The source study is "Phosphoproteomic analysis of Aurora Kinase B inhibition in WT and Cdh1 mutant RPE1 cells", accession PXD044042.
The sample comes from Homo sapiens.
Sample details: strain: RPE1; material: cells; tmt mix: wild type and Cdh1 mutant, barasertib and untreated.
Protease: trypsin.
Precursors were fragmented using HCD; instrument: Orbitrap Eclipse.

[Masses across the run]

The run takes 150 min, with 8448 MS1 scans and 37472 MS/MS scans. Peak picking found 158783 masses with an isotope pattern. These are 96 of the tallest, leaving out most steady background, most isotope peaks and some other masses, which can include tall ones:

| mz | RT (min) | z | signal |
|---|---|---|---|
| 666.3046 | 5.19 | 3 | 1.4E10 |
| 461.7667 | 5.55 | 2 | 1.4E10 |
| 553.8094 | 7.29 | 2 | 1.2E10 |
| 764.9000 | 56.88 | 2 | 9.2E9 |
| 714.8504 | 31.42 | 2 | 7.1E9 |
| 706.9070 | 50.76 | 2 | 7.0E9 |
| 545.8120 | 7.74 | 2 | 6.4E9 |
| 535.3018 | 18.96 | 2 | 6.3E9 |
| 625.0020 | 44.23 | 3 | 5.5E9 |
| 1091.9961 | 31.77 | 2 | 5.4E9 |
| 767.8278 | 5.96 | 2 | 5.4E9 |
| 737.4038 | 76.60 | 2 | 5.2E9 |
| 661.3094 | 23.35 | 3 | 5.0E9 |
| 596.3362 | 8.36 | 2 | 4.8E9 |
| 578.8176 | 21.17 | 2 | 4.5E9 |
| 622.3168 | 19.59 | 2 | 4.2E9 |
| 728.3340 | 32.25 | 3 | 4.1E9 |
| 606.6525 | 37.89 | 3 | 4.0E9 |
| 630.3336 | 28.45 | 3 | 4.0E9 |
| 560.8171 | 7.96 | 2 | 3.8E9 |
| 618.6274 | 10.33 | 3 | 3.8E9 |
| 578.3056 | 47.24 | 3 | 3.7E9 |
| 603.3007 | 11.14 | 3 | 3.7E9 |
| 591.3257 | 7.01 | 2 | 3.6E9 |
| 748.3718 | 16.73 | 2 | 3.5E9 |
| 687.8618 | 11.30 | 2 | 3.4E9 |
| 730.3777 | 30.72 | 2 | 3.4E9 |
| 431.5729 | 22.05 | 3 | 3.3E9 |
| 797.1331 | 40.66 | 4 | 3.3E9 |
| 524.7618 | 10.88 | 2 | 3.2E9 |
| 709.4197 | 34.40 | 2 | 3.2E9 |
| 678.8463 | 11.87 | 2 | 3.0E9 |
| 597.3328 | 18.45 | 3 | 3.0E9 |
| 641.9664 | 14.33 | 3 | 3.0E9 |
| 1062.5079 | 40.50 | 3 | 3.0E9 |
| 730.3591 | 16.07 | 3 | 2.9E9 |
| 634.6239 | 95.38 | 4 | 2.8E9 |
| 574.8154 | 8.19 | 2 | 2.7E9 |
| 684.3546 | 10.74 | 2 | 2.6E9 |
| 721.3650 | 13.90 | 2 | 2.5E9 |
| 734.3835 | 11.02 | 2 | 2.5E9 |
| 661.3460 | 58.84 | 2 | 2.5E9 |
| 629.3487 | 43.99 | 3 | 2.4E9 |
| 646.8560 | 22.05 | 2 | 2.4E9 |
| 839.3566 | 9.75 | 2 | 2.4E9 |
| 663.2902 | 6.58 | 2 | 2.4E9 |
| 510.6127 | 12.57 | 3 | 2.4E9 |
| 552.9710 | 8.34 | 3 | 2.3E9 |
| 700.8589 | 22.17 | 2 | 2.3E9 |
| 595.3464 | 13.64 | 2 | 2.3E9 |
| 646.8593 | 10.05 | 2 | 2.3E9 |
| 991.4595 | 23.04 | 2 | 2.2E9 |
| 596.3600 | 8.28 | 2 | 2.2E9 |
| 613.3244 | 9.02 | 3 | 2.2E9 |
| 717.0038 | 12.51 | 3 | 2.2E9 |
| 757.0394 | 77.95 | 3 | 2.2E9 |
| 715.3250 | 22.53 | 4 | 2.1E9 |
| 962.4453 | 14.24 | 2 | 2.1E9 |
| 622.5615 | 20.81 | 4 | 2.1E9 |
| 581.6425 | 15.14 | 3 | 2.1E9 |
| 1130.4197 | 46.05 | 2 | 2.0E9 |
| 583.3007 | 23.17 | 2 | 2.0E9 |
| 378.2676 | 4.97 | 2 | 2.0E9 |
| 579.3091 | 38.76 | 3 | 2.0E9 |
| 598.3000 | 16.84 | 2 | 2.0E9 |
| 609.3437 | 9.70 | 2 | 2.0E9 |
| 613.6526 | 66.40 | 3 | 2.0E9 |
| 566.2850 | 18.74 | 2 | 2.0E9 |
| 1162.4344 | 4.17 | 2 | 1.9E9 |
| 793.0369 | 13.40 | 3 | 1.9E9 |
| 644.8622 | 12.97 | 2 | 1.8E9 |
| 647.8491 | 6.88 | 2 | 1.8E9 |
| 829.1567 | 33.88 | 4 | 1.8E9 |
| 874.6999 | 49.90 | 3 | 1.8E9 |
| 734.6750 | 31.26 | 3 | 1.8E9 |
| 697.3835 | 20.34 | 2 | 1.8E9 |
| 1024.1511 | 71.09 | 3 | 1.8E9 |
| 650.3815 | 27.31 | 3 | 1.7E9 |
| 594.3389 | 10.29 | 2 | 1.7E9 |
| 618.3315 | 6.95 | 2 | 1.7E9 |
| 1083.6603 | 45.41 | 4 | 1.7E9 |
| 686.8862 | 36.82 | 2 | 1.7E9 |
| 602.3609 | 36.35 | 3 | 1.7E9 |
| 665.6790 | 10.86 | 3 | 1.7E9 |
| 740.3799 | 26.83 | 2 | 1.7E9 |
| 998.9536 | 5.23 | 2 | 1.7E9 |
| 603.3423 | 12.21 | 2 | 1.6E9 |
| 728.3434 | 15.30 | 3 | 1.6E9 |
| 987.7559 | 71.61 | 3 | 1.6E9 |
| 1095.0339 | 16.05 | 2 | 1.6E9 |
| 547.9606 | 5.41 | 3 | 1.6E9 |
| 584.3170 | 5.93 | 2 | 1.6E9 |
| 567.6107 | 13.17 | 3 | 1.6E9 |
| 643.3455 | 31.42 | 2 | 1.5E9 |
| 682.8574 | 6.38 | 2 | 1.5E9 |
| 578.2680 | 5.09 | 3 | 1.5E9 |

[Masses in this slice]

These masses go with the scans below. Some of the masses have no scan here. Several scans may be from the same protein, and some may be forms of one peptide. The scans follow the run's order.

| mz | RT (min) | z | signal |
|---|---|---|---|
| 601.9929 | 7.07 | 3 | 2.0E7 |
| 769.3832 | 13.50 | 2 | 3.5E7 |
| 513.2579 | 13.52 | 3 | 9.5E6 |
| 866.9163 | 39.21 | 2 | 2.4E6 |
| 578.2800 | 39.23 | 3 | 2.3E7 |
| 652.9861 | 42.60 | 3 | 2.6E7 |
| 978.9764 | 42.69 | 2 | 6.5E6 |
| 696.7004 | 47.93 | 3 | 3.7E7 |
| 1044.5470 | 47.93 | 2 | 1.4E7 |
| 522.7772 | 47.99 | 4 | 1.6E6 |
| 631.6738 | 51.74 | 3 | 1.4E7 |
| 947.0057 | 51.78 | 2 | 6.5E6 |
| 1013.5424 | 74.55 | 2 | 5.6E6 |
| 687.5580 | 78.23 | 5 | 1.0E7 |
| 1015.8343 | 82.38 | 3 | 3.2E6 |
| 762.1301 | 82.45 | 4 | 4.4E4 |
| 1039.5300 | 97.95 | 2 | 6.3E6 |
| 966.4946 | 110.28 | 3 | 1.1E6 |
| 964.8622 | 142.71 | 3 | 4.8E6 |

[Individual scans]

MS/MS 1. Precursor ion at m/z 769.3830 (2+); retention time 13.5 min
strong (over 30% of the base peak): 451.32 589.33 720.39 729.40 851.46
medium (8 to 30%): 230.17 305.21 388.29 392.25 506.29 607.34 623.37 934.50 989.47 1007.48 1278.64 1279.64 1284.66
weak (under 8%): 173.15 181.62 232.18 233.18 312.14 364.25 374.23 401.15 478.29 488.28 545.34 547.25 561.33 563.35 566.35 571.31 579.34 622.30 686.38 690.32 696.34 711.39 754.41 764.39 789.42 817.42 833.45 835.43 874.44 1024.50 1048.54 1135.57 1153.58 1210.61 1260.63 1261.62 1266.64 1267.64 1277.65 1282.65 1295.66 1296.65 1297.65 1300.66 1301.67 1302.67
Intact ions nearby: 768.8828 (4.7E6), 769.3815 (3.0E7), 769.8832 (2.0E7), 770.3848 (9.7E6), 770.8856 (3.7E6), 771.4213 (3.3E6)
Candidates, best first: {"[+304.2071]-SNT[+79.9663]PMGDK[+304.2071]": "99%"}
Source protein: E3 ubiquitin-protein ligase UBR4 (UBR4, Q5T4S7)
Peak annotations: tag ion (305.21), a1 (364.25), b1 (392.25), internal PMGD (401.15), y1 (451.32), a2 (478.29), b2-18 (488.28), b2 (506.29), y2 (566.35), b3-98 (589.33), y3 (623.37), b4-98 (686.38), p-98^2 (720.39), y4 (754.41), b5-98 (817.42), y5-18 (833.45), y5 (851.46), b6-98 (874.44), y6-98 (934.50), b7-98 (989.47), y7-98 (1048.54)

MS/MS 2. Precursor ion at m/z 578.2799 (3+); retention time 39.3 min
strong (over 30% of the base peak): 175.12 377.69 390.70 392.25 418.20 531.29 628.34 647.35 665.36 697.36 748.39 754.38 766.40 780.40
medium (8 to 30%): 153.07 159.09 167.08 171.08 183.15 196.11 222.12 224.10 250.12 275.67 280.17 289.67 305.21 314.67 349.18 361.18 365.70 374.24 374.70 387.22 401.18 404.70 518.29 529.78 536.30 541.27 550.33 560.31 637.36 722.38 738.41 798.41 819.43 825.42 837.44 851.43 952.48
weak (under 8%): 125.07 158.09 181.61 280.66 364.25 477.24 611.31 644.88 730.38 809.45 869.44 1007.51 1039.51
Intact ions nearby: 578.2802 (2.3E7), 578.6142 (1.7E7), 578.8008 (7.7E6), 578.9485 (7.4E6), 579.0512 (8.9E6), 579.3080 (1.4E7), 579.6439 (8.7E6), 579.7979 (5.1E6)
Candidates, best first: {"[+304.2071]-SWSTAT[+79.9663]SPLGGER": "90%"}
Source protein: LIM and calponin homology domains-containing protein 1 (LIMCH1, Q9UPQ0)
Peak annotations: y1-17 (158.09), imm(W) (159.09), y1 (175.12), tag ion (305.21), y6^2 (314.67), y7-18^2 (349.18), y3 (361.18), a1 (364.25), b1 (392.25), y4-17 (401.18), y4 (418.20), y5 (531.29), a2 (550.33), b2-18 (560.31), y6-17 (611.31), y6 (628.34), a3 (637.36), b3-18 (647.35), b3 (665.36), y7-18 (697.36), a4 (738.41), b4-18 (748.39), b4 (766.40), y8-98 (798.41), a5 (809.45), b5-18 (819.43), b5 (837.44), y9-98 (869.44), b7-98 (1007.51)

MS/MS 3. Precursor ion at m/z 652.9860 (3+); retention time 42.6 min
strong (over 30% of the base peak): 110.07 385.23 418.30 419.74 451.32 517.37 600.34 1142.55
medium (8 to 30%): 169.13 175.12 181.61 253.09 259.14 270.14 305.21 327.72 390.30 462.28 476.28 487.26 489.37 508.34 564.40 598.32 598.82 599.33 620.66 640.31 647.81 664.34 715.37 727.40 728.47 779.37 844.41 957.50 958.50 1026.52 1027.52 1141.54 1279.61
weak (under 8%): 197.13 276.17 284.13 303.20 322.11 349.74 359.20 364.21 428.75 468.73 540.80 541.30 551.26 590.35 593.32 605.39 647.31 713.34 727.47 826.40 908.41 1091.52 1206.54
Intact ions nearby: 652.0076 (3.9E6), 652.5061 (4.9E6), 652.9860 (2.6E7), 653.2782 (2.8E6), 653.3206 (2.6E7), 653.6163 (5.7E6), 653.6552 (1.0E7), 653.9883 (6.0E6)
Candidates, best first: {"[+304.2071]-LVHDS[+79.9663]LEDLQM[+15.9949]TR": "99%"}
Source protein: Polyamine-transporting ATPase 13A3 (ATP13A3, Q9H7F0)
Peak annotations: imm(H) (110.07), y1 (175.12), internal HD (253.09), y2-17 (259.14), y2 (276.17), tag ion (305.21), b3^2 (327.72), y3-64 (359.20), b4^2 (385.23), a1 (390.30), b1 (418.30), b5-98^2 (419.74), b5^2 (468.73), b6-98^2 (476.28), y4-64 (487.26), a2 (489.37), b2 (517.37), b7-98^2 (540.80), b7-98^2 iso1 (541.30), y4 (551.26), b8-98^2 (598.32), b8-98^2 iso1 (598.82), y5-64 (600.34), b8^2 (647.31), b8^2 iso1 (647.81), y5 (664.34), y6-64 (715.37), y6 (779.37), y7-64 (844.41), y7 (908.41), y8-64 (957.50), y8-64 iso1 (958.50)

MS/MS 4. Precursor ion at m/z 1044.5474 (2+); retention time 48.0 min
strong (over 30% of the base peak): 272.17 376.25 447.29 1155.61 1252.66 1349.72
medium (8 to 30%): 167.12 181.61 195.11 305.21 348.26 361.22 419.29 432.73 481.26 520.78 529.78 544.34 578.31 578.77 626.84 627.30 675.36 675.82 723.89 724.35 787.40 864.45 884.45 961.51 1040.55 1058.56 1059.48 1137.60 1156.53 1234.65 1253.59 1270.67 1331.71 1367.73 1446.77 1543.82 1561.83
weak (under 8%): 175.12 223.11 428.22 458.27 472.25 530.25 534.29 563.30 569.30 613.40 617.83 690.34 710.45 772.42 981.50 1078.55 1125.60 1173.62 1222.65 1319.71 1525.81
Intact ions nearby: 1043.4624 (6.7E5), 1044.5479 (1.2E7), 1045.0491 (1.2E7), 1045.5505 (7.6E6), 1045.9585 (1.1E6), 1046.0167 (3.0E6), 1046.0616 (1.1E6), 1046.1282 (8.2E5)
Candidates, best first: {"[+304.2071]-AAPPPPPPPPPLESS[+79.9663]PR": "90%", "[+304.2071]-AAPPPPPPPPPLES[+79.9663]SPR": "10%"}
Positional isomers that this scan does not fully resolve.
Source protein: E3 ubiquitin-protein ligase UBR4 (UBR4, Q5T4S7)
Peak annotations, taking the likeliest candidate: internal PP-28 (167.12), y1 (175.12), internal PP (195.11), y2 (272.17), tag ion (305.21), a1 (348.26), b1 (376.25), a2 (419.29), y4-98 (428.22), y8-98^2 (432.73), b2 (447.29), y9-98^2 (481.26), y10-98^2 (529.78), y9^2 (530.25), internal PPPLE (534.29), b3 (544.34), y11-98^2 (578.31), y10^2 (578.77), y12-98^2 (626.84), y11^2 (627.30), y13-98^2 (675.36), y12^2 (675.82), y14-98^2 (723.89), y13^2 (724.35), y15-98^2 (772.42), y8-98 (864.45), y9-98 (961.51), y10-98 (1058.56), y9 (1059.48), y11-98 (1155.61), y10 (1156.53), y12-98 (1252.66), y11 (1253.59), y13-98 (1349.72), y14-98 (1446.77), y15-98 (1543.82)

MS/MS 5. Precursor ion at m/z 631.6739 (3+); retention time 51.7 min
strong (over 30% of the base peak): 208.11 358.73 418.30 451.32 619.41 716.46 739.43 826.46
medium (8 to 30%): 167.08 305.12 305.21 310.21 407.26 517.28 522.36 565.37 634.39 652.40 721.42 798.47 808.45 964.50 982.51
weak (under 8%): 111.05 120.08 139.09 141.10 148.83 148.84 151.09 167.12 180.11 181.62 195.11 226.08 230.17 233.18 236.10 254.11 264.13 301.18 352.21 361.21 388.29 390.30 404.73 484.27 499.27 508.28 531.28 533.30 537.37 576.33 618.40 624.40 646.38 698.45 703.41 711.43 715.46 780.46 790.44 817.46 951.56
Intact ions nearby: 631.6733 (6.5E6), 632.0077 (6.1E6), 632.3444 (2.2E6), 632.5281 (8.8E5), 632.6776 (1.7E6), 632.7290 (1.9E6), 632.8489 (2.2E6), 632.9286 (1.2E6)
Candidates, best first: {"[+304.2071]-LFSSSSS[+79.9663]PPPAK[+304.2071]": "90%"}
Source protein: C-Jun-amino-terminal kinase-interacting protein 3 (MAPK8IP3, Q9UPT6)
Peak annotations: imm(F) (120.08), internal PP-28 (167.12), internal PP (195.11), tag ion (305.21), y3^2 (310.21), y4^2 (358.73), a1 (390.30), y5^2 (407.26), b1 (418.30), y1 (451.32), y2 (522.36), a2 (537.37), b2 (565.37), y3 (619.41), a3 (624.40), b3-18 (634.39), b3 (652.40), y4-18 (698.45), a4 (711.43), y4 (716.46), b4-18 (721.42), b4 (739.43), a5 (798.47), b5-18 (808.45), b5 (826.46), b7-98 (982.51)

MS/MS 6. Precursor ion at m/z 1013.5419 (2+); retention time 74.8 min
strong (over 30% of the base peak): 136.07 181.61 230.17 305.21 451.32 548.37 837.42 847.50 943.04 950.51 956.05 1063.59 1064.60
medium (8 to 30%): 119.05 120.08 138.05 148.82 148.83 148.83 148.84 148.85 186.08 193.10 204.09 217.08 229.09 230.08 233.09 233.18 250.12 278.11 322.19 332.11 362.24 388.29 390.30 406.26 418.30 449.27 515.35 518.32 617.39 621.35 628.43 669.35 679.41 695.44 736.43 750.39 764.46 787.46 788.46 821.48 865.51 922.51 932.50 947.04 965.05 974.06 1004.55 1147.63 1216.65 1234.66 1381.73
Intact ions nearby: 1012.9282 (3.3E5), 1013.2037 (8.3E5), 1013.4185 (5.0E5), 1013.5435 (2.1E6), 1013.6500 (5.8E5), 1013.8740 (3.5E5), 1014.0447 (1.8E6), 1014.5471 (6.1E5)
Candidates, best first: {"[+304.2071]-TTNESLLTS[+79.9663]FPK[+304.2071]": "98%"}
Source protein: RB1-inducible coiled-coil protein 1 (RB1CC1, Q8TDY2)
Peak annotations: imm(F) (120.08), tag ion (305.21), b1 (406.26), y1 (451.32), y2 (548.37), b3 (621.35), y3 (695.44), b4 (750.39), y4-98 (764.46), b5 (837.42), y5-98 (865.51), a6 (922.51), b6-18 (932.50), b6 (950.51), b7 (1063.59)

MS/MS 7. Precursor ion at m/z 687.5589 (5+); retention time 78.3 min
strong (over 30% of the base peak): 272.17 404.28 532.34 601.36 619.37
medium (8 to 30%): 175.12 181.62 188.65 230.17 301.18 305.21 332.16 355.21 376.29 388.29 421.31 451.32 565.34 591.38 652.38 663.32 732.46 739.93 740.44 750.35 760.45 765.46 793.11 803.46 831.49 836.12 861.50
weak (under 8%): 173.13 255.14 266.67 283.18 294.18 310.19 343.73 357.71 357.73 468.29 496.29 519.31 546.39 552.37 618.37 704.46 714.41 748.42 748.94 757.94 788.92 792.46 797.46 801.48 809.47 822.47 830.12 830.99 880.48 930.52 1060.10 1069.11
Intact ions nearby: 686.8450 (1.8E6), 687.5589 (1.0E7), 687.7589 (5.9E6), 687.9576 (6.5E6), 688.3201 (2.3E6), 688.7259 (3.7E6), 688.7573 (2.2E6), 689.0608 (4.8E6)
Candidates, best first: none found

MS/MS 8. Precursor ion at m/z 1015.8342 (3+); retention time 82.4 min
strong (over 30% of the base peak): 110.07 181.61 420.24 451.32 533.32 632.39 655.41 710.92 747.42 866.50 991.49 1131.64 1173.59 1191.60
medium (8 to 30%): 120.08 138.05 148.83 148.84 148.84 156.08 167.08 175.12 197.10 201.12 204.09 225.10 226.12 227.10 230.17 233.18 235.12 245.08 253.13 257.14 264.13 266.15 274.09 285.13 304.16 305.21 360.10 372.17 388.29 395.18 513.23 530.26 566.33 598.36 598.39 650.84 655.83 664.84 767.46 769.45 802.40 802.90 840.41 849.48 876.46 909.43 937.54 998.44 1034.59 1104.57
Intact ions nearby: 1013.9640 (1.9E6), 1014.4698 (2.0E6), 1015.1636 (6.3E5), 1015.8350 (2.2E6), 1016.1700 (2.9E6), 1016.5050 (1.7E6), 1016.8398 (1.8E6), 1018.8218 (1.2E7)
Candidates, best first: {"[+304.2071]-DLVDEDLSHFQSGS[+79.9663]PPAPNGFK[+304.2071]": "80%", "[+304.2071]-DLVDEDLSHFQS[+79.9663]GSPPAPNGFK[+304.2071]": "20%"}
Positional isomers that this scan does not fully resolve.
Source protein: Ubiquitin carboxyl-terminal hydrolase 53 (USP53, Q70EK8)
Peak annotations, taking the likeliest candidate: imm(H) (110.07), imm(F) (120.08), internal SH-28 (197.10), internal LS (201.12), internal SH (225.10), internal DE (245.08), internal HF-28 (257.14), internal PPA (266.15), internal HF (285.13), tag ion (305.21), internal DED (360.10), internal SHF (372.17), b1 (420.24), y1 (451.32), b2 (533.32), y8^2 (566.33), y2 (598.39), b3 (632.39), y3 (655.41), b9-18^2 (655.83), b9^2 (664.84), b4 (747.42), y4 (769.45), b11^2 (802.40), b11^2 iso1 (802.90), y5-17 (849.48), y5 (866.50), b5 (876.46), y6 (937.54), b6 (991.49), y7 (1034.59), b7 (1104.57), y8 (1131.64), b8-18 (1173.59), b8 (1191.60)

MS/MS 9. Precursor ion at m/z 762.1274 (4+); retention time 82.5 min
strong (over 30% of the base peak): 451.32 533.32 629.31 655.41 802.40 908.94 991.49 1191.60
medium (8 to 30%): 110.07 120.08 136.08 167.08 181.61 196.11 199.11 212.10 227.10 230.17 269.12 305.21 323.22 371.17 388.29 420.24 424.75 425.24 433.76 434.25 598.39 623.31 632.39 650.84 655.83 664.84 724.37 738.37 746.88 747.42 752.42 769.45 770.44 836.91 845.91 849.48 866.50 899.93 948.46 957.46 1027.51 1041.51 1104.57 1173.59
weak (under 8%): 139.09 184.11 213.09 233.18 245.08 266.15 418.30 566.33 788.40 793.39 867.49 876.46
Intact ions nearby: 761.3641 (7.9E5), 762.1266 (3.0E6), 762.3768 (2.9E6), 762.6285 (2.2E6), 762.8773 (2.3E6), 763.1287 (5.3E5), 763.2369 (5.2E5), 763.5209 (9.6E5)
Candidates, best first: {"[+304.2071]-DLVDEDLSHFQSGS[+79.9663]PPAPNGFK[+304.2071]": "90%", "[+304.2071]-DLVDEDLSHFQS[+79.9663]GSPPAPNGFK[+304.2071]": "5%"}
Positional isomers that this scan does not fully resolve.
Source protein: Ubiquitin carboxyl-terminal hydrolase 53 (USP53, Q70EK8)
Peak annotations, taking the likeliest candidate: imm(H) (110.07), imm(F) (120.08), internal PN-28 (184.11), internal PN (212.10), internal DE (245.08), internal PPA (266.15), internal PNG (269.12), tag ion (305.21), b1 (420.24), y5-17^2 (425.24), y5^2 (433.76), y1 (451.32), b2 (533.32), y8^2 (566.33), y2 (598.39), b3 (632.39), y3 (655.41), b9-18^2 (655.83), b9^2 (664.84), b10^2 (738.37), b4 (747.42), y4-17 (752.42), y4 (769.45), b11-18^2 (793.39), b11^2 (802.40), b12-18^2 (836.91), b12^2 (845.91), y5-17 (849.48), y5 (866.50), b5 (876.46), b14-98^2 (908.94), b15-98^2 (957.46), b6 (991.49), b17-98^2 (1041.51), b7 (1104.57), b8-18 (1173.59), b8 (1191.60)

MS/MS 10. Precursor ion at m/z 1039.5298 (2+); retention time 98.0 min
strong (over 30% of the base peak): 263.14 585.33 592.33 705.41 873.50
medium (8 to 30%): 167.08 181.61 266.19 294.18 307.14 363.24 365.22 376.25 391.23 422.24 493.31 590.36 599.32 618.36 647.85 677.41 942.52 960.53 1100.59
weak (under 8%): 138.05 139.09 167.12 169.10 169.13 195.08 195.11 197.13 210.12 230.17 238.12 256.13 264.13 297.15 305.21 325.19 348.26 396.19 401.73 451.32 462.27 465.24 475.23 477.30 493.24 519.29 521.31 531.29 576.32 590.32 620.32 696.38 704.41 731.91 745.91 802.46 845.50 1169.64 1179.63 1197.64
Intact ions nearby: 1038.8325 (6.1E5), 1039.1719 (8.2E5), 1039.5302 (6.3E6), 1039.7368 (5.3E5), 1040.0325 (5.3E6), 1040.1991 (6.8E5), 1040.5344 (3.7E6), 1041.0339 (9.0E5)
Candidates, best first: no reliable match

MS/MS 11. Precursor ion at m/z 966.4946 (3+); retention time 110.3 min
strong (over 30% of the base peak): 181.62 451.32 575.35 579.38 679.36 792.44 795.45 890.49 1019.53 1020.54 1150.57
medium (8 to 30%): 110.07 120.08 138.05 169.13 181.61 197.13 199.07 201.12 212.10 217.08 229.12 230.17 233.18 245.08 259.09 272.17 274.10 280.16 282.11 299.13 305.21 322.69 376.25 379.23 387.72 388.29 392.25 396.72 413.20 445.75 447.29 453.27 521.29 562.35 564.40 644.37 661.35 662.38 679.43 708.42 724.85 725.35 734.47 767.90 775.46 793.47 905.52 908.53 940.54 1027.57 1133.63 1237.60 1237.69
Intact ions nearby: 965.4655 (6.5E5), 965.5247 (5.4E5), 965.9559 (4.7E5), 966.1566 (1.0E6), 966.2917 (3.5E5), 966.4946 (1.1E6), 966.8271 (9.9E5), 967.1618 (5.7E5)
Candidates, best first: {"[+304.2071]-AAQSLDEMSQT[+79.9663]ITDLLSEQK[+304.2071] picked at isotope +1": "95%"}
Source protein: RB1-inducible coiled-coil protein 1 (RB1CC1, Q8TDY2)
Peak annotations: tag ion (305.21), b1 (376.25), b2 (447.29), y1 (451.32), y2-17 (562.35), b3 (575.35), y2 (579.38), b4-18 (644.37), b4 (662.38), y3 (708.42), b5 (775.46), y4 (795.45), b6 (890.49), y5 (908.53), b7 (1019.53), b8 (1150.57), b9 (1237.60), y8 (1237.69)

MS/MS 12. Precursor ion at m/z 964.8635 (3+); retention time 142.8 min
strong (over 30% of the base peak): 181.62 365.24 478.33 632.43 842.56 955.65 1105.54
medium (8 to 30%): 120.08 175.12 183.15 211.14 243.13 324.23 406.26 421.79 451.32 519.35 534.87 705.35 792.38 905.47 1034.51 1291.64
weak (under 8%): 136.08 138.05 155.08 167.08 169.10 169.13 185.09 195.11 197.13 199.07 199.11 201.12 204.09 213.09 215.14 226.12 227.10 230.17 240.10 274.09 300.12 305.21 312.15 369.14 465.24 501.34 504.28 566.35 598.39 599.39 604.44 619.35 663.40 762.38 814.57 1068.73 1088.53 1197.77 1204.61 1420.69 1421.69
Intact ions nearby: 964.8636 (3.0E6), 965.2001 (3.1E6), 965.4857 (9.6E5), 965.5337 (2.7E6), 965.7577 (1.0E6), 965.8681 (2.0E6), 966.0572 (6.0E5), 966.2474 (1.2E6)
Candidates, best first: {"[+304.2071]-TLLPLLLESSTESVAEISSNSLER": "99%"}
Source protein: E3 ubiquitin-protein ligase UBR4 (UBR4, Q5T4S7)
Peak annotations: y1 (175.12), internal LP-28 (183.15), internal IS (201.12), internal LP (211.14), internal LE-28 (215.14), internal LE (243.13), tag ion (305.21), internal LLP (324.23), b1 (406.26), b2-18 (501.34), y4 (504.28), b2 (519.35), internal PLLLE (566.35), a3 (604.44), b3 (632.43), y6 (705.35), y7 (792.38), a5 (814.57), b5 (842.56), y8 (905.47), b6 (955.65), y9 (1034.51), b7 (1068.73), y10 (1105.54), b8 (1197.77), y11 (1204.61), y12 (1291.64), y13 (1420.69), y13 iso1 (1421.69)

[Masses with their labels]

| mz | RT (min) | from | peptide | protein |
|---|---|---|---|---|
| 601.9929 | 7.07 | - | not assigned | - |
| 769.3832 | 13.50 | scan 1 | [+304.2071]-SNT[+79.9663]PMGDK[+304.2071] | UBR4 |
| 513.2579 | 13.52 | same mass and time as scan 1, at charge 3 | [+304.2071]-SNT[+79.9663]PMGDK[+304.2071] | UBR4 |
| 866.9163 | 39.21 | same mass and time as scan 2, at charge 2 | [+304.2071]-SWSTAT[+79.9663]SPLGGER | LIMCH1 |
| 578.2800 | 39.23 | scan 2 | [+304.2071]-SWSTAT[+79.9663]SPLGGER | LIMCH1 |
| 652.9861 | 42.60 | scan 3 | [+304.2071]-LVHDS[+79.9663]LEDLQM[+15.9949]TR | ATP13A3 |
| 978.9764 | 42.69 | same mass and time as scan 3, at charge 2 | [+304.2071]-LVHDS[+79.9663]LEDLQM[+15.9949]TR | ATP13A3 |
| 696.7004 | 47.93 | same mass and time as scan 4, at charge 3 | [+304.2071]-AAPPPPPPPPPLESS[+79.9663]PR (site uncertain) | UBR4 |
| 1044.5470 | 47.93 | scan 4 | [+304.2071]-AAPPPPPPPPPLESS[+79.9663]PR (site uncertain) | UBR4 |
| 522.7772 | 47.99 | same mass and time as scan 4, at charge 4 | [+304.2071]-AAPPPPPPPPPLESS[+79.9663]PR (site uncertain) | UBR4 |
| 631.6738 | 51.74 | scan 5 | [+304.2071]-LFSSSSS[+79.9663]PPPAK[+304.2071] | MAPK8IP3 |
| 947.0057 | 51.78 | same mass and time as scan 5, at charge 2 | [+304.2071]-LFSSSSS[+79.9663]PPPAK[+304.2071] | MAPK8IP3 |
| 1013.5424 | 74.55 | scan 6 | [+304.2071]-TTNESLLTS[+79.9663]FPK[+304.2071] | RB1CC1 |
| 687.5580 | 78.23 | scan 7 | not assigned | - |
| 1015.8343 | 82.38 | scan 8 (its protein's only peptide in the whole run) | [+304.2071]-DLVDEDLSHFQSGS[+79.9663]PPAPNGFK[+304.2071] (site uncertain) | USP53 (rests on one peptide) |
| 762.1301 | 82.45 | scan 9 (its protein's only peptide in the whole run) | [+304.2071]-DLVDEDLSHFQSGS[+79.9663]PPAPNGFK[+304.2071] (site uncertain) | USP53 (rests on one peptide) |
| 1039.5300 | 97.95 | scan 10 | not assigned | - |
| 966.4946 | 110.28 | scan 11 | [+304.2071]-AAQSLDEMSQT[+79.9663]ITDLLSEQK[+304.2071] picked at isotope +1 | RB1CC1 |
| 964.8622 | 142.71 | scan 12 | [+304.2071]-TLLPLLLESSTESVAEISSNSLER | UBR4 |

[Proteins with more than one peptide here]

- Scans 1, 4 and 12: 3 peptides of E3 ubiquitin-protein ligase UBR4 (UBR4, Q5T4S7). These scans cover residues 606-622, 1313-1336 and 2722-2729 of its 5183 residues.
- Scans 6 and 11: 2 peptides of RB1-inducible coiled-coil protein 1 (RB1CC1, Q8TDY2). These scans cover residues 249-260 and 621-640 of its 1594 residues.